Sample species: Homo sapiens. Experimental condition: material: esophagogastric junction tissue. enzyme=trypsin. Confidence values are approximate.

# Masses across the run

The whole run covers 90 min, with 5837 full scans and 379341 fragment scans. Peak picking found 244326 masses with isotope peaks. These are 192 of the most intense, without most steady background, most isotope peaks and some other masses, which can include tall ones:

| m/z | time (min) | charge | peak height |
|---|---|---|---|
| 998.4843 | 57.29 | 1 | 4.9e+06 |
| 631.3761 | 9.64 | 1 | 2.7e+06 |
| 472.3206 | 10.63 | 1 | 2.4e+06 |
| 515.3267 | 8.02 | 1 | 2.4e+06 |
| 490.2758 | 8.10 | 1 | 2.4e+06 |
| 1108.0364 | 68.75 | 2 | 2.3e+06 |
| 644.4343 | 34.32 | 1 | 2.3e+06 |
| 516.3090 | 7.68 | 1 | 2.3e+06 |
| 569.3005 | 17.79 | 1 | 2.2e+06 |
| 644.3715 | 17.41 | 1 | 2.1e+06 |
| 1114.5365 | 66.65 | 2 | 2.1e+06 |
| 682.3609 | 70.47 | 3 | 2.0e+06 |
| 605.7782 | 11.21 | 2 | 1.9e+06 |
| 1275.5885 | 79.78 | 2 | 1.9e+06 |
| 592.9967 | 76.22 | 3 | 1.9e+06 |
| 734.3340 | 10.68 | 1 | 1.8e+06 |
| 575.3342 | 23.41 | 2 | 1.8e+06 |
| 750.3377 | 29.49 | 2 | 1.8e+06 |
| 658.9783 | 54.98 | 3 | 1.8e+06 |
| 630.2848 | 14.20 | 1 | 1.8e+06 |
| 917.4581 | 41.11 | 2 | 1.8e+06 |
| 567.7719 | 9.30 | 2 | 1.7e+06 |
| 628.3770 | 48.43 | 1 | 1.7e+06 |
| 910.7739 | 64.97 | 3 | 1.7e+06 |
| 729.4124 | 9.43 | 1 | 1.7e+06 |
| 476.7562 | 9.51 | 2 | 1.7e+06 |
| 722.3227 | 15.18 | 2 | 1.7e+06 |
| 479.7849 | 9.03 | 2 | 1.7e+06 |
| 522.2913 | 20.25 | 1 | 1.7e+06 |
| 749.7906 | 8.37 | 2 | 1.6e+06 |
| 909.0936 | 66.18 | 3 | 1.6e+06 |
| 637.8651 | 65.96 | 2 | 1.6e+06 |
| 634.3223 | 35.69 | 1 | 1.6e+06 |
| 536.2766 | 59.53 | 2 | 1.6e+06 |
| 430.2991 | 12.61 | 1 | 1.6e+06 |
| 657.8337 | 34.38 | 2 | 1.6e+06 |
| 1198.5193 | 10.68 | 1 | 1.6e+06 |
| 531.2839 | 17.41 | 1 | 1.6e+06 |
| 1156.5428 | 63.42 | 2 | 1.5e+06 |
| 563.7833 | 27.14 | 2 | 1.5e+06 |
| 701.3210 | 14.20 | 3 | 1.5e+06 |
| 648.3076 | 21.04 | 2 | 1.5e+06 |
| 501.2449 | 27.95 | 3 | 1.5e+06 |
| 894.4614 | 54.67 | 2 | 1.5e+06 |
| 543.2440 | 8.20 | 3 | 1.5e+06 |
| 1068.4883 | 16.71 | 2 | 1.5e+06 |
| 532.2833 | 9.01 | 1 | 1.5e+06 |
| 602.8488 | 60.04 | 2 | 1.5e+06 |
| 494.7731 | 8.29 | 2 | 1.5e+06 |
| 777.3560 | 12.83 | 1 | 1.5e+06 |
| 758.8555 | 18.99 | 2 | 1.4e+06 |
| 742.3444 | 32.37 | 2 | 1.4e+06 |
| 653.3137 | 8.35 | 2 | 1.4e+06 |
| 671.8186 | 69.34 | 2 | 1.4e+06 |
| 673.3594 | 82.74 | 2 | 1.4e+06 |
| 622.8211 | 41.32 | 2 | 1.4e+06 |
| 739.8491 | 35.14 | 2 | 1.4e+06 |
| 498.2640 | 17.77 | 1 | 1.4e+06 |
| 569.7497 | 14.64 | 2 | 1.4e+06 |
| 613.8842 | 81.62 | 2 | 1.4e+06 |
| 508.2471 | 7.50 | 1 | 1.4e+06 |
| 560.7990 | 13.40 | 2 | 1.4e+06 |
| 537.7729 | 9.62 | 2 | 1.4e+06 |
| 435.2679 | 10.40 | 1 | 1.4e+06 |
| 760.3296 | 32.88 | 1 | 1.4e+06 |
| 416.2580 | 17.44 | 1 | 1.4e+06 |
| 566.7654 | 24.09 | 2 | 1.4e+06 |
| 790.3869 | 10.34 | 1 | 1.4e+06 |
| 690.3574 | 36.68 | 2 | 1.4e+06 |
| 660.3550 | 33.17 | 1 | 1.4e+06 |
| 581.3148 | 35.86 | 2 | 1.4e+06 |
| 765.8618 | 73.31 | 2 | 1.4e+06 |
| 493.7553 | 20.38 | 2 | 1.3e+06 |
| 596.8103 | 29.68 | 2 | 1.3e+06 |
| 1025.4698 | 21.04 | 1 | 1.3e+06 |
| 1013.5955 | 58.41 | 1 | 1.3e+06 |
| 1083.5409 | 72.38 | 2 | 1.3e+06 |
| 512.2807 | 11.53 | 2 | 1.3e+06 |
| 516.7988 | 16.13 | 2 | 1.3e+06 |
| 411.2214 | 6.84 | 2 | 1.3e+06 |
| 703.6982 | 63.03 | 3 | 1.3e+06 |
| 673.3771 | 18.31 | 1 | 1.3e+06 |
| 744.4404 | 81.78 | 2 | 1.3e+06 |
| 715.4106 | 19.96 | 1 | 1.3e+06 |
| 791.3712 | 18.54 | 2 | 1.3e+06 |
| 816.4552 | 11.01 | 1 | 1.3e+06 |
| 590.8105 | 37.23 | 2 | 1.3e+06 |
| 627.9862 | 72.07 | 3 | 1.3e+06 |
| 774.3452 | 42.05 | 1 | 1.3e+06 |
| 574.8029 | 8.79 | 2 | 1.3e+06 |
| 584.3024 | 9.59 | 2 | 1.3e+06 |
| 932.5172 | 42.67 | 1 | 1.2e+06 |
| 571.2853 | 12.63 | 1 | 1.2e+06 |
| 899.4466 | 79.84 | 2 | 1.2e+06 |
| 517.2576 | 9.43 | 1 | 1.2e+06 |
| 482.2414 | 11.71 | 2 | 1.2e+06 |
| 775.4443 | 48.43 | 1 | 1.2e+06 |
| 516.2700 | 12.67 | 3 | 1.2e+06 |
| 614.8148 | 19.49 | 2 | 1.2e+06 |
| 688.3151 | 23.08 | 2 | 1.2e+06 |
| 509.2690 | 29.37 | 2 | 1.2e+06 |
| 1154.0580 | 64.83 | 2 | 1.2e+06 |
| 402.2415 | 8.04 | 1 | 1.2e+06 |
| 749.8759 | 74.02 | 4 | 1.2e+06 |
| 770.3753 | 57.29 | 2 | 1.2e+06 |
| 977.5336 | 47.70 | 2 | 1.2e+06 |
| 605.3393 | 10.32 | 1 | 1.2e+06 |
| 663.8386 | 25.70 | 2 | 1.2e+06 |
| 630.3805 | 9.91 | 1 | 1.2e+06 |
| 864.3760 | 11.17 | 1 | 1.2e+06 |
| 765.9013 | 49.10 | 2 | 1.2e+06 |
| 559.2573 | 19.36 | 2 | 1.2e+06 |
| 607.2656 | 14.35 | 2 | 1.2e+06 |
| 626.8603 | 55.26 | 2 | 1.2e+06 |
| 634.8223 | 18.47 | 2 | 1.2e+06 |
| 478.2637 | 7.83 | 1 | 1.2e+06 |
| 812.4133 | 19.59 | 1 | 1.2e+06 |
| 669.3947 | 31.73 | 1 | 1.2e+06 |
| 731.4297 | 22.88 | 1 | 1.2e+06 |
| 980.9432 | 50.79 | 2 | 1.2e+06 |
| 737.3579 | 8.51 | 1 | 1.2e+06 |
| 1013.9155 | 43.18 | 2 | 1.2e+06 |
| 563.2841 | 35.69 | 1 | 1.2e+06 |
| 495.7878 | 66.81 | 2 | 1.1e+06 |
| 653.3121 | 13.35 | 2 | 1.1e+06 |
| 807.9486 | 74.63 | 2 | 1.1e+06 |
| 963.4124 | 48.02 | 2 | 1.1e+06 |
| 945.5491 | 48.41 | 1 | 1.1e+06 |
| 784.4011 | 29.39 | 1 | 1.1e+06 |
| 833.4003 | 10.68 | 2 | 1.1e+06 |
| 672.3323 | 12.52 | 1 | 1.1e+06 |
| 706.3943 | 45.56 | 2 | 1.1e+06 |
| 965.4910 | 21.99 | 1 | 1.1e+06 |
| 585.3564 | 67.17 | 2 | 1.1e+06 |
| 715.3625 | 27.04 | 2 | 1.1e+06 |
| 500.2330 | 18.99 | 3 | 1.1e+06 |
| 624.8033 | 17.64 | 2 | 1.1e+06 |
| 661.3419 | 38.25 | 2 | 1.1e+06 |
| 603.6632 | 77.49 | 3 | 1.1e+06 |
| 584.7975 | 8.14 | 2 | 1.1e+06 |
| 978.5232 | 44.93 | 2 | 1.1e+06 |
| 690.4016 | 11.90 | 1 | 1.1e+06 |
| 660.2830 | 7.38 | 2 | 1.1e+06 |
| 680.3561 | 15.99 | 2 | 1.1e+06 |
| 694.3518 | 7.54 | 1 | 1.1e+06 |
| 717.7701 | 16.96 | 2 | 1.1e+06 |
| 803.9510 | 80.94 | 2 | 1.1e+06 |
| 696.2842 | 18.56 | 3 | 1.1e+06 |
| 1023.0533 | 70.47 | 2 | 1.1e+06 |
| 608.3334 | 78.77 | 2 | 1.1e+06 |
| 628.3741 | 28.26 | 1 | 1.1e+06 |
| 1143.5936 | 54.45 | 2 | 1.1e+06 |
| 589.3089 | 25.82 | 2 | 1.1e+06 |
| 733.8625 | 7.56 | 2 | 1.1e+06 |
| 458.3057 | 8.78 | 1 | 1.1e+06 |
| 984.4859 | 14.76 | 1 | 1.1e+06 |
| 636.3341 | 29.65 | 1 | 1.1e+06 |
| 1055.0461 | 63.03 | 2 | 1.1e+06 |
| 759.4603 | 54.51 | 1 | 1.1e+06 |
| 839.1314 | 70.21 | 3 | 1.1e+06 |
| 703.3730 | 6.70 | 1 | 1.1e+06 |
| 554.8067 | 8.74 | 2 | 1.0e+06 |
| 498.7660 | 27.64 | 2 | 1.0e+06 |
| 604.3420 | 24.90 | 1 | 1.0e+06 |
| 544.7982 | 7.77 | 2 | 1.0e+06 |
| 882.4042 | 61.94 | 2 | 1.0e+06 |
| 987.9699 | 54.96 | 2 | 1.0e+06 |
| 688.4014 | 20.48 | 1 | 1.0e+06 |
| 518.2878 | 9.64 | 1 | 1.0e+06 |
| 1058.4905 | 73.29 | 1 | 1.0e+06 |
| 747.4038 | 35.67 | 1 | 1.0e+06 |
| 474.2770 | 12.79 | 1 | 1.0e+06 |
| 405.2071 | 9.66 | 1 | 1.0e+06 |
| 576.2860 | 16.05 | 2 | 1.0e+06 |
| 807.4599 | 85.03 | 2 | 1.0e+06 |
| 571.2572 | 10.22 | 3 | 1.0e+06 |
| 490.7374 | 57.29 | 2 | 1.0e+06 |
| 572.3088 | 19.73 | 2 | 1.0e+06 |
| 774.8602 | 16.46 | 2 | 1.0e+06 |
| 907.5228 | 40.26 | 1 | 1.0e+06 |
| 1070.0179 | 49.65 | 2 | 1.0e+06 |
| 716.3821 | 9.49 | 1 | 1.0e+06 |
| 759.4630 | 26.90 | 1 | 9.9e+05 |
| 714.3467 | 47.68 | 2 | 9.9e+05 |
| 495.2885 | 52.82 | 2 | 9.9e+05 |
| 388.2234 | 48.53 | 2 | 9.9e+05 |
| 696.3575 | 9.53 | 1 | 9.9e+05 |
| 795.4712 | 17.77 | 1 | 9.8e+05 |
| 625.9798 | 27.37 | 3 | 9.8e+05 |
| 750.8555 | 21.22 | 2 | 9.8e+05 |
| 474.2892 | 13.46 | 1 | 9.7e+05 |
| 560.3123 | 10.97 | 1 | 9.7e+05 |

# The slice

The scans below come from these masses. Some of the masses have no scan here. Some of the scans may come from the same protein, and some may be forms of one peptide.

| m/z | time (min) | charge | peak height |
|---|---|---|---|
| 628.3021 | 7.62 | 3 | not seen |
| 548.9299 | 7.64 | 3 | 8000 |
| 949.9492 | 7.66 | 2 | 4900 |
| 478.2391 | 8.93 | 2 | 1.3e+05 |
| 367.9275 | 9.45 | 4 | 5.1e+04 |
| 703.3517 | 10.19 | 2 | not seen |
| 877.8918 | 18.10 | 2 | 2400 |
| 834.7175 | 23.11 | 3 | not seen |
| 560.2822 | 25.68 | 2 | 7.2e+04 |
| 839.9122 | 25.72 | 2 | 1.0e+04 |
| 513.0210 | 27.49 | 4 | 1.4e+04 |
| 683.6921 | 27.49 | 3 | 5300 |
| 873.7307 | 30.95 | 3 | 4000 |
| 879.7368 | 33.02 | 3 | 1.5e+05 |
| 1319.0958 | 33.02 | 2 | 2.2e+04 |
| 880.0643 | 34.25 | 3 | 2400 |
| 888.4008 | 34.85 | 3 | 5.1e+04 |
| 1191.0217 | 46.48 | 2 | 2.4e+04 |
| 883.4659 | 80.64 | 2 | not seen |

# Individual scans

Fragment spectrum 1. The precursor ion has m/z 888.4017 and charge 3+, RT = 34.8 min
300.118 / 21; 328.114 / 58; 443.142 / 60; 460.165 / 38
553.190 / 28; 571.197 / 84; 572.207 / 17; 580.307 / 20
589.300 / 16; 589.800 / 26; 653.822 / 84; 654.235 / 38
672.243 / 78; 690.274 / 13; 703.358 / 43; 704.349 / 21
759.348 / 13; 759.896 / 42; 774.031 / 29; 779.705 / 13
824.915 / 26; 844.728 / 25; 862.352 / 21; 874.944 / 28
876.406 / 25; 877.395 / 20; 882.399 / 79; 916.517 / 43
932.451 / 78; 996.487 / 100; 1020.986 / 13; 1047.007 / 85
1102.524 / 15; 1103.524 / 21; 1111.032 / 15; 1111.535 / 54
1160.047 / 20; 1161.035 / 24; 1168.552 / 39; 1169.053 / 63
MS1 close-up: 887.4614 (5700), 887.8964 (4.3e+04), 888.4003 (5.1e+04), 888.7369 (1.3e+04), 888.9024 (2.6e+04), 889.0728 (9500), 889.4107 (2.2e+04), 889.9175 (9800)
Best match: [+26.0157]-DGEDQTQDTELVETRPAGDGTFQK (weak)
Protein: HLA class I histocompatibility antigen, A alpha chain (HLA-A, P04439) (or a close relative), if the peptide is right
Identified fragments: a3 = 300.118; b3 = 328.114; b4 = 443.142; b5-H2O = 553.190; b5 = 571.197; y5 = 580.307; y11++ = 589.300; y12++ = 653.822; b6-H2O = 654.235; b6 = 672.243; y13++ = 703.358; y14++ = 759.896; y16++ = 874.944; p-H2O+++ = 882.399; y17++ = 932.451; y18++ = 996.487; y19++ = 1047.007; y20-NH3++ = 1102.524; y20++ = 1111.032; y21-NH3++ = 1160.047; y21++ = 1168.552; y21++ iso1 = 1169.053

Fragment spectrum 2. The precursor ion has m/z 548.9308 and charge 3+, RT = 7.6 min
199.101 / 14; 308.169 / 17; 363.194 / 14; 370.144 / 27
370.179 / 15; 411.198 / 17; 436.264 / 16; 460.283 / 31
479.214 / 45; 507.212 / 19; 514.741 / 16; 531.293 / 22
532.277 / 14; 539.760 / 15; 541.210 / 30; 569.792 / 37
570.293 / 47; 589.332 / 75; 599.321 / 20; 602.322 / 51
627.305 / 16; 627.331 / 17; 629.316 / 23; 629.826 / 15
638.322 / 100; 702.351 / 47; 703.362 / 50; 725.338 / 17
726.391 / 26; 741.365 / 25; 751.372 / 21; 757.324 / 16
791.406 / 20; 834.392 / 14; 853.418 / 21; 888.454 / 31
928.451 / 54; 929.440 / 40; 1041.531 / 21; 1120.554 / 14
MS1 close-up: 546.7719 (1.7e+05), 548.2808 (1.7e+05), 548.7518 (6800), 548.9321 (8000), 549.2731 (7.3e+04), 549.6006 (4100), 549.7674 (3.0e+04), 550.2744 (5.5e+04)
Best match: MTHHPISDHEATLR (very strong)
Protein: HLA class I histocompatibility antigen, A alpha chain (HLA-A, P04439) (or a close relative)
Identified fragments: y4 = 460.283; a4 = 479.214; b4 = 507.212; y10++ = 569.792; y10++ iso1 = 570.293; y5 = 589.332; y11-H2O++ = 629.316; y11++ = 638.322; y6 = 726.391; y8 = 928.451; y9 = 1041.531; y10-H2O = 1120.554

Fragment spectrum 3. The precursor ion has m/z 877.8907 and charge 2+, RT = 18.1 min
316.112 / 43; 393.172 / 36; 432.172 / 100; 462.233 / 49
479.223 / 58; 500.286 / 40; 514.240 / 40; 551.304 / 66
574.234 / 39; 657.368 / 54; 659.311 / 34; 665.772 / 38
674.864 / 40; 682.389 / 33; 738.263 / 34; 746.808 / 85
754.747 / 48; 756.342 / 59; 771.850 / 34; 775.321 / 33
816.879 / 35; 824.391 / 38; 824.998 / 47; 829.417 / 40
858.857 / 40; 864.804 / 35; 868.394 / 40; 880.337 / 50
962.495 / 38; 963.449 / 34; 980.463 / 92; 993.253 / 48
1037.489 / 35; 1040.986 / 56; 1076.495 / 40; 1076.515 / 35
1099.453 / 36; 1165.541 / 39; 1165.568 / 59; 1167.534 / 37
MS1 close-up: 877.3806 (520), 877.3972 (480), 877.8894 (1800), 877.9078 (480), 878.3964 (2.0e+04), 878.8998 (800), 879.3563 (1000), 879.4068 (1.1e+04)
Best match: AASSDSAQGSDVSLTAC[+57.0215]K (moderate)
Protein: HLA class I histocompatibility antigen, A alpha chain (HLA-A, P04439), if the peptide is right
Identified fragments: b5 = 432.172; y4 = 479.223; b9 = 775.321; y9-NH3 = 963.449; y9 = 980.463; y10 = 1037.489; y11 = 1165.541

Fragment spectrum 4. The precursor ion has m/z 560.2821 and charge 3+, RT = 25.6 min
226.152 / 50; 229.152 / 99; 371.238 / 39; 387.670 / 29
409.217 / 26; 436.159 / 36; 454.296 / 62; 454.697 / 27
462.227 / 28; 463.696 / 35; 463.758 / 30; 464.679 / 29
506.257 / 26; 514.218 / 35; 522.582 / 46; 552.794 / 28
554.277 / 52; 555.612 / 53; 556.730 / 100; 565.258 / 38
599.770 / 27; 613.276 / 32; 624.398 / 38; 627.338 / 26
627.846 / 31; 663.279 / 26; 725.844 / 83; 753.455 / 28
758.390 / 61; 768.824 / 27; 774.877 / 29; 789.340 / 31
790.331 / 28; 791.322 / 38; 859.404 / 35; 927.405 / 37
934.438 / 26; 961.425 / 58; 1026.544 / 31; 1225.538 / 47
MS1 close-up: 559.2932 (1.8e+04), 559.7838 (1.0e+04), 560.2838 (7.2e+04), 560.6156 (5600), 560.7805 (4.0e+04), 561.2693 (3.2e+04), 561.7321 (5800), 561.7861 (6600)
Best match: YTC[+57.0215]HVQHEGLPKPL (very strong)
Protein: HLA class I histocompatibility antigen, A alpha chain (HLA-A, P04439) (or a close relative)
Identified fragments: PK internal = 226.152; y2 = 229.152; y4 = 454.296; b7-H2O++ = 454.697; b7++ = 463.696; p-H2O+++ = 554.277; b9++ = 556.730; b10++ = 613.276; y6 = 624.398; y11++ = 627.846; b12++ = 725.844; y7 = 753.455; y13++ = 758.390; b6 = 789.340; b10 = 1225.538

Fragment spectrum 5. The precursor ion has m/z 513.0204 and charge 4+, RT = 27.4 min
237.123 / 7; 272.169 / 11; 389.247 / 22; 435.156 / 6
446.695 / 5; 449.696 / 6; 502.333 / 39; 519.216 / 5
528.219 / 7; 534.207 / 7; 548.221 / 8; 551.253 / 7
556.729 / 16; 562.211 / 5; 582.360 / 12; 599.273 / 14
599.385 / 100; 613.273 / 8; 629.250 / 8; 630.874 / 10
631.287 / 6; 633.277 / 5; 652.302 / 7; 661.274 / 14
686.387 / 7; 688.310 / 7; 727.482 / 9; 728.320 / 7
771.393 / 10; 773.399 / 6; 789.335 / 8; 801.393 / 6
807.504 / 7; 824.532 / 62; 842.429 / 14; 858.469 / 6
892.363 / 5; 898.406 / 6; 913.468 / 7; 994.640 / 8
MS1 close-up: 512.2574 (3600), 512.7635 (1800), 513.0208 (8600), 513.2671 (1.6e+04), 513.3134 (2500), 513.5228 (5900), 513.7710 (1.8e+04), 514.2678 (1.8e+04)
Compared with scan 4, this peptide measures about 370.23 Da heavier. The peaks in common include scan 4's b6, b9++ and b10++. Moved by the same mass: that scan's y2 to 599.385 (y5 here), y4 to 824.532 (y7 here), y6 to 994.640 (y9 here).
Best match: YTC[+57.0215]HVQHEGLPKPLTLR (very strong)
Protein: HLA class I histocompatibility antigen, A alpha chain (HLA-A, P04439) (or a close relative)
Identified fragments: a2 = 237.123; y3 = 389.247; y4 = 502.333; b8-H2O++ = 519.216; b8++ = 528.219; b9-NH3++ = 548.221; b9++ = 556.729; b4 = 562.211; y5-NH3 = 582.360; y5 = 599.385; b10++ = 613.273; y11++ = 630.874; a5 = 633.277; b5 = 661.274; y12-NH3++ = 686.387; y6 = 727.482; b6 = 789.335; y7-NH3 = 807.504; y7 = 824.532; y9 = 994.640

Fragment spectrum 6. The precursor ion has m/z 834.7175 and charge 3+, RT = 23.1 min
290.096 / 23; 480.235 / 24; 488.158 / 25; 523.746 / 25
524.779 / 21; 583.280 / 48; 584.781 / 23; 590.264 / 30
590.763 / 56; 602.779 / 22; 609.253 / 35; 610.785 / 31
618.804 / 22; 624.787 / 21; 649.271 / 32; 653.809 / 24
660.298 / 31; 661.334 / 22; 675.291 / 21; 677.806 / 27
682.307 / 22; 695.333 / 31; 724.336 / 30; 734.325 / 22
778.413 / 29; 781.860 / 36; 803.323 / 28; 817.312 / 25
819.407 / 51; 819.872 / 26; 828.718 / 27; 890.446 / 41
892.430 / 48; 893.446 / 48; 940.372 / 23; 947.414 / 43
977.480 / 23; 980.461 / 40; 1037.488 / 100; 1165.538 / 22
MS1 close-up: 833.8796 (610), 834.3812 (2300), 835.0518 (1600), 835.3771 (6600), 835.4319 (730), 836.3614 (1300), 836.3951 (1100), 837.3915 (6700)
Best match: [+26.0157]-KGGSYTQAASSDSAQGSDVSLTAC[+57.0215]K (very weak)
Protein: HLA class I histocompatibility antigen, A alpha chain (HLA-A, P04439), if the peptide is right
Identified fragments: b10-H2O++ = 480.235; b11-H2O++ = 523.746; y11++ = 583.280; b12++ = 590.264; y12++ = 618.804; b13-H2O++ = 624.787; y13-NH3++ = 653.809; b14-H2O++ = 660.298; y6-H2O = 661.334; b15-H2O++ = 724.336; y7 = 778.413; b8 = 819.407; p-H2O+++ = 828.718; b9 = 890.446; y8 = 893.446; b20-NH3++ = 947.414; b10 = 977.480; y9 = 980.461; y10 = 1037.488; y11 = 1165.538

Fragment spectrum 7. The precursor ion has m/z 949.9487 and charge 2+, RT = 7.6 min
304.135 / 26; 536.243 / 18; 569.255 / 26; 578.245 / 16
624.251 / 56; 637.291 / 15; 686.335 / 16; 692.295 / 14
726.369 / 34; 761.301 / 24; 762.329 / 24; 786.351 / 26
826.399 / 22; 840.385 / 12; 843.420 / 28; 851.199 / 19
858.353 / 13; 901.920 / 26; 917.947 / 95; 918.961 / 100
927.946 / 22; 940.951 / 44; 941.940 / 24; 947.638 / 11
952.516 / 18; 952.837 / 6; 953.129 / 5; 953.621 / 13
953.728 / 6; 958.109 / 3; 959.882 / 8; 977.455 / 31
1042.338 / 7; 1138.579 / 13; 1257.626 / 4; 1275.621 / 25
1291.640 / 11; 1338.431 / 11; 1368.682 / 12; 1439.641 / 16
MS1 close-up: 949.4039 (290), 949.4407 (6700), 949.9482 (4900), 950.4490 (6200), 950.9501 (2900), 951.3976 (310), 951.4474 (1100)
Best match: THM[+15.9949]THHPISDHEATLR (weak)
Protein: HLA class I histocompatibility antigen, A alpha chain (HLA-A, P04439) (or a close relative), if the peptide is right
Identified fragments: b10-H2O++ = 578.245; b5 = 624.251; y6 = 726.369; b6 = 761.301; b7 = 858.353; y11-H2O = 1257.626; y11 = 1275.621

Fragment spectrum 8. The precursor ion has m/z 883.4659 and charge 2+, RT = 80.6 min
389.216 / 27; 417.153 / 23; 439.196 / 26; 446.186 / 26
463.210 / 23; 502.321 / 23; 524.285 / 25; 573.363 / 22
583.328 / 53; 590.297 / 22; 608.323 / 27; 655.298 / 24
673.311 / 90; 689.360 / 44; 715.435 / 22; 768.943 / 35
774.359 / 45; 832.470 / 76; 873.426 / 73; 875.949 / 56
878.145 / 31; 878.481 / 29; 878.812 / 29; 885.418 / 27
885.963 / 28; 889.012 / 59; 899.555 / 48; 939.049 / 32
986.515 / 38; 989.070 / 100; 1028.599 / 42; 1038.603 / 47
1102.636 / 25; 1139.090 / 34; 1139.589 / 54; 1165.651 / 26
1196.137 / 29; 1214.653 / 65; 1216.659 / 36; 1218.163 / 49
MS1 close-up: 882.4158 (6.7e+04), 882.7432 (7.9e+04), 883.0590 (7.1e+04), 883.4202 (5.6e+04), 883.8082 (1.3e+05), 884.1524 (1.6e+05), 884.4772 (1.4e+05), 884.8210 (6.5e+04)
Best match: ALGFYPAEITLTWQR (weak)
Protein: HLA class I histocompatibility antigen, A alpha chain (HLA-A, P04439) (or a close relative), if the peptide is right
Identified fragments: b4 = 389.216; y4 = 590.297; y11++ = 689.360; y10 = 1214.653

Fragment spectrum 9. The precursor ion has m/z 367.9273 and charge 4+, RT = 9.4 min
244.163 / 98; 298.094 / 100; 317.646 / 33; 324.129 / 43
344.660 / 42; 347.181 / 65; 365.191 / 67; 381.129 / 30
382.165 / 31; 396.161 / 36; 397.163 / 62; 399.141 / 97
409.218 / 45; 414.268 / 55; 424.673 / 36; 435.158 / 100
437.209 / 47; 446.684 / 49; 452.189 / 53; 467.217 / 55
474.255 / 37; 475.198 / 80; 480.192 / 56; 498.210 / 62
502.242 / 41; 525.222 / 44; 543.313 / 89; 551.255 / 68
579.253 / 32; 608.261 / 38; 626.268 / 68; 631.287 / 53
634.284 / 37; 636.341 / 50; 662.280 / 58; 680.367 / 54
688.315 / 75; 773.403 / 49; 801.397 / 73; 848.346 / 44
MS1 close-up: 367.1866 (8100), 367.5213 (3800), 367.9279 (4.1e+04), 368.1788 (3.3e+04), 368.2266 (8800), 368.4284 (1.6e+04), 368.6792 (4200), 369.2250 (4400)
Best match: YTC[+57.0215]HVQHEGLPK (moderate)
Protein: HLA class I histocompatibility antigen, A alpha chain (HLA-A, P04439) (or a close relative), if the peptide is right
Identified fragments: y2 = 244.163; y4 = 414.268; y5 = 543.313; y6 = 680.367

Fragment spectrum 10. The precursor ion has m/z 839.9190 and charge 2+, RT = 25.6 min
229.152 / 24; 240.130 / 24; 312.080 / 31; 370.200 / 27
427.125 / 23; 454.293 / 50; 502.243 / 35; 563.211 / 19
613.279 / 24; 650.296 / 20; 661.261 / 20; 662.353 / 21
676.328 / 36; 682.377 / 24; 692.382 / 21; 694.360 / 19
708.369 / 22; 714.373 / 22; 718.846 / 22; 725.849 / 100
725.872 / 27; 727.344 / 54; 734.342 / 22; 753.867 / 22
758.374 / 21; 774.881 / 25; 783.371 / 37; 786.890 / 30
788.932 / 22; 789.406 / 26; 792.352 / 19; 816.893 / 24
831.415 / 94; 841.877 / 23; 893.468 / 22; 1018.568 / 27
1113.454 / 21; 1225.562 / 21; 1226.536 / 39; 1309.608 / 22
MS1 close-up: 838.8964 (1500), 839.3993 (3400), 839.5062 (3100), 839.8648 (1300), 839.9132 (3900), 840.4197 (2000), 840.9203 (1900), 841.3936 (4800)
Same neutral mass and time as scan 4, whose b10, b10++, b12++, y2, y4 and y13++ are here too. So this is probably the same peptide, though this scan can't settle it alone.
Best match: unidentified

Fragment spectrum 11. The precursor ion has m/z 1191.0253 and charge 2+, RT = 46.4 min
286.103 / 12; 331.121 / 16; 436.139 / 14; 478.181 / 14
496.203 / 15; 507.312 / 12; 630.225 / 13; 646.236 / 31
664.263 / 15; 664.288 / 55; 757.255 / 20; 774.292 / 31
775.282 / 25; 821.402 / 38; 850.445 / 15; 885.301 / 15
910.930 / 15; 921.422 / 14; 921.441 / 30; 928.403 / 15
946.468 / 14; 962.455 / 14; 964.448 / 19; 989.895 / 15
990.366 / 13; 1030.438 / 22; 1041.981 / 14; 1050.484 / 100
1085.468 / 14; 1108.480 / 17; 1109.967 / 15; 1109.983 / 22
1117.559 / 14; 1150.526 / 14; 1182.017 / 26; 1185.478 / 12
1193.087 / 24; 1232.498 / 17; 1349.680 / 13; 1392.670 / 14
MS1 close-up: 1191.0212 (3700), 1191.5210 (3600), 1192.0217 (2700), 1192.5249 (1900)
Best match: DGEDQTQDTELVETRPAGDGTF (strong)
Protein: HLA class I histocompatibility antigen, A alpha chain (HLA-A, P04439) (or a close relative)
Identified fragments: y5 = 496.203; b6 = 646.236; y7 = 664.288; b7-NH3 = 757.255; b7 = 774.292; y9 = 921.441; b9 = 990.366; y10 = 1050.484; b21++ = 1108.480; p-H2O++ = 1182.017; b11 = 1232.498

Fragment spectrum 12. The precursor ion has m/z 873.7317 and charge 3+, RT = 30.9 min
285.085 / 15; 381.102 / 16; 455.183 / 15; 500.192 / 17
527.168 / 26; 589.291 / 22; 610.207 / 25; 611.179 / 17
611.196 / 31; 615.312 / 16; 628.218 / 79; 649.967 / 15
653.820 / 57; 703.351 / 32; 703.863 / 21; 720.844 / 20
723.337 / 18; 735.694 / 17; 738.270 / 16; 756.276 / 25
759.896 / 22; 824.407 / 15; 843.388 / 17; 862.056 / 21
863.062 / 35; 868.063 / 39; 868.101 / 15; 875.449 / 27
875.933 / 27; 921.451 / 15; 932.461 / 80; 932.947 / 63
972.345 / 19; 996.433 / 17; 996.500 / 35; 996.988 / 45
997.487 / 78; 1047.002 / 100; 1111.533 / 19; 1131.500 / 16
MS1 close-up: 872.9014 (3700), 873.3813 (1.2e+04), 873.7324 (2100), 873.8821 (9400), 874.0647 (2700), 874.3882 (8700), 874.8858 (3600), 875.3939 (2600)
Best match: D[-18.0106]GEDQTQDTELVETRPAGDGTFQK (very weak); alternatively DGED[-18.0106]QTQDTELVETRPAGDGTFQK (very weak); alternatively DGE[-18.0106]DQTQDTELVETRPAGDGTFQK (very weak)
Protein: HLA class I histocompatibility antigen, A alpha chain (HLA-A, P04439) (or a close relative), if the peptide is right
Identified fragments (top candidate): b4-H2O = 381.102; b5 = 527.168; y11++ = 589.291; b6-H2O = 610.207; b6-NH3 = 611.196; b6 = 628.218; y12++ = 653.820; y13++ = 703.351; b7-H2O = 738.270; b7 = 756.276; y14++ = 759.896; y15++ = 824.407; p-NH3+++ = 868.063; y17++ = 932.461; b9 = 972.345; y19++ = 1047.002

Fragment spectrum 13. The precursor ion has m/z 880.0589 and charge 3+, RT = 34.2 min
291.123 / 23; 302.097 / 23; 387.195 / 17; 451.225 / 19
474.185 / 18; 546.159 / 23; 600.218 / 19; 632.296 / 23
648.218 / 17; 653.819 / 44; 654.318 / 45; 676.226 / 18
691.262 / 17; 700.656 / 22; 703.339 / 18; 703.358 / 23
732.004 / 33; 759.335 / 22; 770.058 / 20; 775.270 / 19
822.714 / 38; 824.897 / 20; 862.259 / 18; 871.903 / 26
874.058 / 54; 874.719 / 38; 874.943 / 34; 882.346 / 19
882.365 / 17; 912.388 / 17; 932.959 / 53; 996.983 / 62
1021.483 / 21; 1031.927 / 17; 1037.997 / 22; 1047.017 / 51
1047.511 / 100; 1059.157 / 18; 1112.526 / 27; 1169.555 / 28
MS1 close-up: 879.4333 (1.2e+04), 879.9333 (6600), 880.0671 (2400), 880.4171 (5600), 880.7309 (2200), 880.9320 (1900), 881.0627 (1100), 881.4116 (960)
Best match: DGEDQTQ[+0.9840]DTELVETRPAGDGTFQK (weak); alternatively DGEDQ[+0.9840]TQDTELVETRPAGDGTFQK (very weak); alternatively DGEDQTQDTELVETRPAGDGTFQK with an M+1 precursor (very weak)
Protein: HLA class I histocompatibility antigen, A alpha chain (HLA-A, P04439) (or a close relative)
Identified fragments (top candidate): b3 = 302.097; ETR internal = 387.195; EDQT internal = 474.185; y12++ = 653.819; y12++ iso1 = 654.318; y13++ = 703.358; b7 = 775.270; y22+++ = 822.714; p-H2O+++ = 874.058; y16++ = 874.943; y18++ = 996.983; y19++ = 1047.511

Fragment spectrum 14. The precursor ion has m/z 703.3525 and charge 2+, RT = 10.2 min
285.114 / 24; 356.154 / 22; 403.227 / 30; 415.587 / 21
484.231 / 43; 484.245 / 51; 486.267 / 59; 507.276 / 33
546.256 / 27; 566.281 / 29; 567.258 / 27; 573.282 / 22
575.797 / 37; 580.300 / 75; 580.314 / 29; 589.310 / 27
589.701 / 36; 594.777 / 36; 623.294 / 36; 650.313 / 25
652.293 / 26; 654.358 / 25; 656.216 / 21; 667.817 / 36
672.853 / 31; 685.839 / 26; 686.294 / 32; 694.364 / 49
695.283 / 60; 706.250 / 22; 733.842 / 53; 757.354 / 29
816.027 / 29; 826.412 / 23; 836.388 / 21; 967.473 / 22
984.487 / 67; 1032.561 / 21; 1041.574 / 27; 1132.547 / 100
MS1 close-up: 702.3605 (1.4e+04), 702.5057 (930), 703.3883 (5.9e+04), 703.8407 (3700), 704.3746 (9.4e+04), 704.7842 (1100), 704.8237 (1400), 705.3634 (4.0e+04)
Best match: VETRPAGDGTFQK (very strong)
Protein: HLA class I histocompatibility antigen, A alpha chain (HLA-A, P04439) (or a close relative)
Identified fragments: b10-NH3++ = 484.231; b4 = 486.267; b11++ = 566.281; y11-H2O++ = 580.300; y5 = 580.314; y11++ = 589.310; b6 = 654.358; p-H2O++ = 694.364; b8 = 826.412; b10-NH3 = 967.473; b10 = 984.487

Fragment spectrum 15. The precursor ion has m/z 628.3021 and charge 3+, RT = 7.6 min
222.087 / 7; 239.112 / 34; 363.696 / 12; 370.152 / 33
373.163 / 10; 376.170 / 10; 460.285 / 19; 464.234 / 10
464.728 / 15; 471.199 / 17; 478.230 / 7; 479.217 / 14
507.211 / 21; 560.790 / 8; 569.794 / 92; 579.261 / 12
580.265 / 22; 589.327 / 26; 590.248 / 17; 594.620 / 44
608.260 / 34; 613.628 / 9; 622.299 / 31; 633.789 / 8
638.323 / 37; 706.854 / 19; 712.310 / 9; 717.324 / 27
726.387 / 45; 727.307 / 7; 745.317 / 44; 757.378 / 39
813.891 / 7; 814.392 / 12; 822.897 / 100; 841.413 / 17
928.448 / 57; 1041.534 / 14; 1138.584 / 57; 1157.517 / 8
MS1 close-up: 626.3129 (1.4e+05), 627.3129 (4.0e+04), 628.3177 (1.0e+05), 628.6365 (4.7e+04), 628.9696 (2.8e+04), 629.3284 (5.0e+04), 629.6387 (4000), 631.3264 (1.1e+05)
Compared with scan 2, this peptide measures about 238.11 Da heavier. The peaks in common include scan 2's y4, y5, y6, y8, y9, y10++ and y11++. Moved by the same mass: scan 2's b4 to 745.317 (b6 here).
Best match: THMTHHPISDHEATLR (very strong)
Protein: HLA class I histocompatibility antigen, A alpha chain (HLA-A, P04439) (or a close relative)
Identified fragments: b2 = 239.112; y6++ = 363.696; b3 = 370.152; b6++ = 373.163; THH internal = 376.170; y4 = 460.285; y8++ = 464.728; b4 = 471.199; b8++ = 478.230; HMTH internal = 507.211; y10-H2O++ = 560.790; y10++ = 569.794; b10++ = 579.261; a5 = 580.265; y5 = 589.327; b5-H2O = 590.248; y15+++ = 594.620; b5 = 608.260; p-H2O+++ = 622.299; y11++ = 638.323; y12++ = 706.854; b12++ = 712.310; a6 = 717.324; y6 = 726.387; b6-H2O = 727.307; b6 = 745.317; y13++ = 757.378; y14-H2O++ = 813.891; y14-NH3++ = 814.392; y14++ = 822.897; y7 = 841.413; y8 = 928.448; y9 = 1041.534; y10 = 1138.584; b10 = 1157.517

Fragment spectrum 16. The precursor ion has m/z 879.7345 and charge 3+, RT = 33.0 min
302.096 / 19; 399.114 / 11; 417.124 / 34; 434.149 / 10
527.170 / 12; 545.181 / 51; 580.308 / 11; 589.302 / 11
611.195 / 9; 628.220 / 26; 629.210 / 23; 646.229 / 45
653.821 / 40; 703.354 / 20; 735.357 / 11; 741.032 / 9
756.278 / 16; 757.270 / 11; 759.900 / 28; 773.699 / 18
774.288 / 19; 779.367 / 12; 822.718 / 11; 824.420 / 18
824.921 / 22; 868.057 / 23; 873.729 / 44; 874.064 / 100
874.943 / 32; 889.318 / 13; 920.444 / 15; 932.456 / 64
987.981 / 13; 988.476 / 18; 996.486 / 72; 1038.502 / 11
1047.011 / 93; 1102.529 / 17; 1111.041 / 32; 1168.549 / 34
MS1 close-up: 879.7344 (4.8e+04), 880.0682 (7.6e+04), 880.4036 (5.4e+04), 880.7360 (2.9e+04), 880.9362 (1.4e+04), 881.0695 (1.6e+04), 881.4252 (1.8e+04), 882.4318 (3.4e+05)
Against scan 11, this peptide measures about 256.15 Da heavier. Recurring here: that scan's b6 and b7. Moved by the same mass: that scan's y7 to 920.444 (y9 here).
Best match: DGEDQTQDTELVETRPAGDGTFQK (very strong)
Protein: HLA class I histocompatibility antigen, A alpha chain (HLA-A, P04439) (or a close relative)
Identified fragments: b3 = 302.096; b4-H2O = 399.114; b4 = 417.124; b5-H2O = 527.170; b5 = 545.181; y5 = 580.308; y11++ = 589.302; b6-H2O = 628.220; b6-NH3 = 629.210; b6 = 646.229; y12++ = 653.821; y13++ = 703.354; b7-H2O = 756.278; b7-NH3 = 757.270; y14++ = 759.900; b7 = 774.288; y21+++ = 779.367; y15++ = 824.420; y15++ iso1 = 824.921; p-H2O+++ = 873.729; p-NH3+++ = 874.064; y16++ = 874.943; b8 = 889.318; y9 = 920.444; y17++ = 932.456; y18-NH3++ = 987.981; y18-NH3++ iso1 = 988.476; y18++ = 996.486; y19-NH3++ = 1038.502; y19++ = 1047.011; y20-NH3++ = 1102.529; y20++ = 1111.041; y21++ = 1168.549

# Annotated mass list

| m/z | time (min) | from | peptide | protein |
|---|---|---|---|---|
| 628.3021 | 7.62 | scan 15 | THMTHHPISDHEATLR | HLA-A (or a close relative) |
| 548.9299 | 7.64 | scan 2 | MTHHPISDHEATLR | HLA-A (or a close relative) |
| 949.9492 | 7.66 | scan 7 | THM[+15.9949]THHPISDHEATLR (uncertain) | HLA-A (or a close relative), if the peptide is right |
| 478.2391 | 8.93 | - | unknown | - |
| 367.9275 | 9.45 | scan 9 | YTC[+57.0215]HVQHEGLPK (uncertain) | HLA-A (or a close relative), if the peptide is right |
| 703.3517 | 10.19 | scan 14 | VETRPAGDGTFQK | HLA-A (or a close relative) |
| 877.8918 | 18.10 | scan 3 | AASSDSAQGSDVSLTAC[+57.0215]K (uncertain) | HLA-A, if the peptide is right |
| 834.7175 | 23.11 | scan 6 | [+26.0157]-KGGSYTQAASSDSAQGSDVSLTAC[+57.0215]K (only a guess) | HLA-A, if the peptide is right |
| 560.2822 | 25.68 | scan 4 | YTC[+57.0215]HVQHEGLPKPL | HLA-A (or a close relative) |
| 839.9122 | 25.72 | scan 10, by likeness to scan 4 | YTC[+57.0215]HVQHEGLPKPL | HLA-A (or a close relative) |
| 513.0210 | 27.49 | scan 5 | YTC[+57.0215]HVQHEGLPKPLTLR | HLA-A (or a close relative) |
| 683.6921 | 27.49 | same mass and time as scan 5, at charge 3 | YTC[+57.0215]HVQHEGLPKPLTLR | HLA-A (or a close relative) |
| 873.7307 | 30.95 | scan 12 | D[-18.0106]GEDQTQDTELVETRPAGDGTFQK (only a guess) | HLA-A (or a close relative), if the peptide is right |
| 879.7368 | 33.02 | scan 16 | DGEDQTQDTELVETRPAGDGTFQK | HLA-A (or a close relative) |
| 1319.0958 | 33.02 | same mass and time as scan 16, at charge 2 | DGEDQTQDTELVETRPAGDGTFQK | HLA-A (or a close relative) |
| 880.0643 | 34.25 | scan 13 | DGEDQTQ[+0.9840]DTELVETRPAGDGTFQK (modification uncertain) | HLA-A (or a close relative) |
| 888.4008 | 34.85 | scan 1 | [+26.0157]-DGEDQTQDTELVETRPAGDGTFQK (only a guess) | HLA-A (or a close relative), if the peptide is right |
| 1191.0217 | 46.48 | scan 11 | DGEDQTQDTELVETRPAGDGTF | HLA-A (or a close relative) |
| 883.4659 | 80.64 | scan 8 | ALGFYPAEITLTWQR (uncertain) | HLA-A (or a close relative), if the peptide is right |

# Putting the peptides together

- Scans 2, 4, 5, 11, 13, 14, 15 and 16: 7 peptides of HLA class I histocompatibility antigen, A alpha chain (HLA-A, P04439). These scans cover residues 211-226, 244-267 and 281-297 of its 365 residues. Each could also come from a close relative. Scans 1, 3, 6, 7, 8, 9 and 12 may belong here too.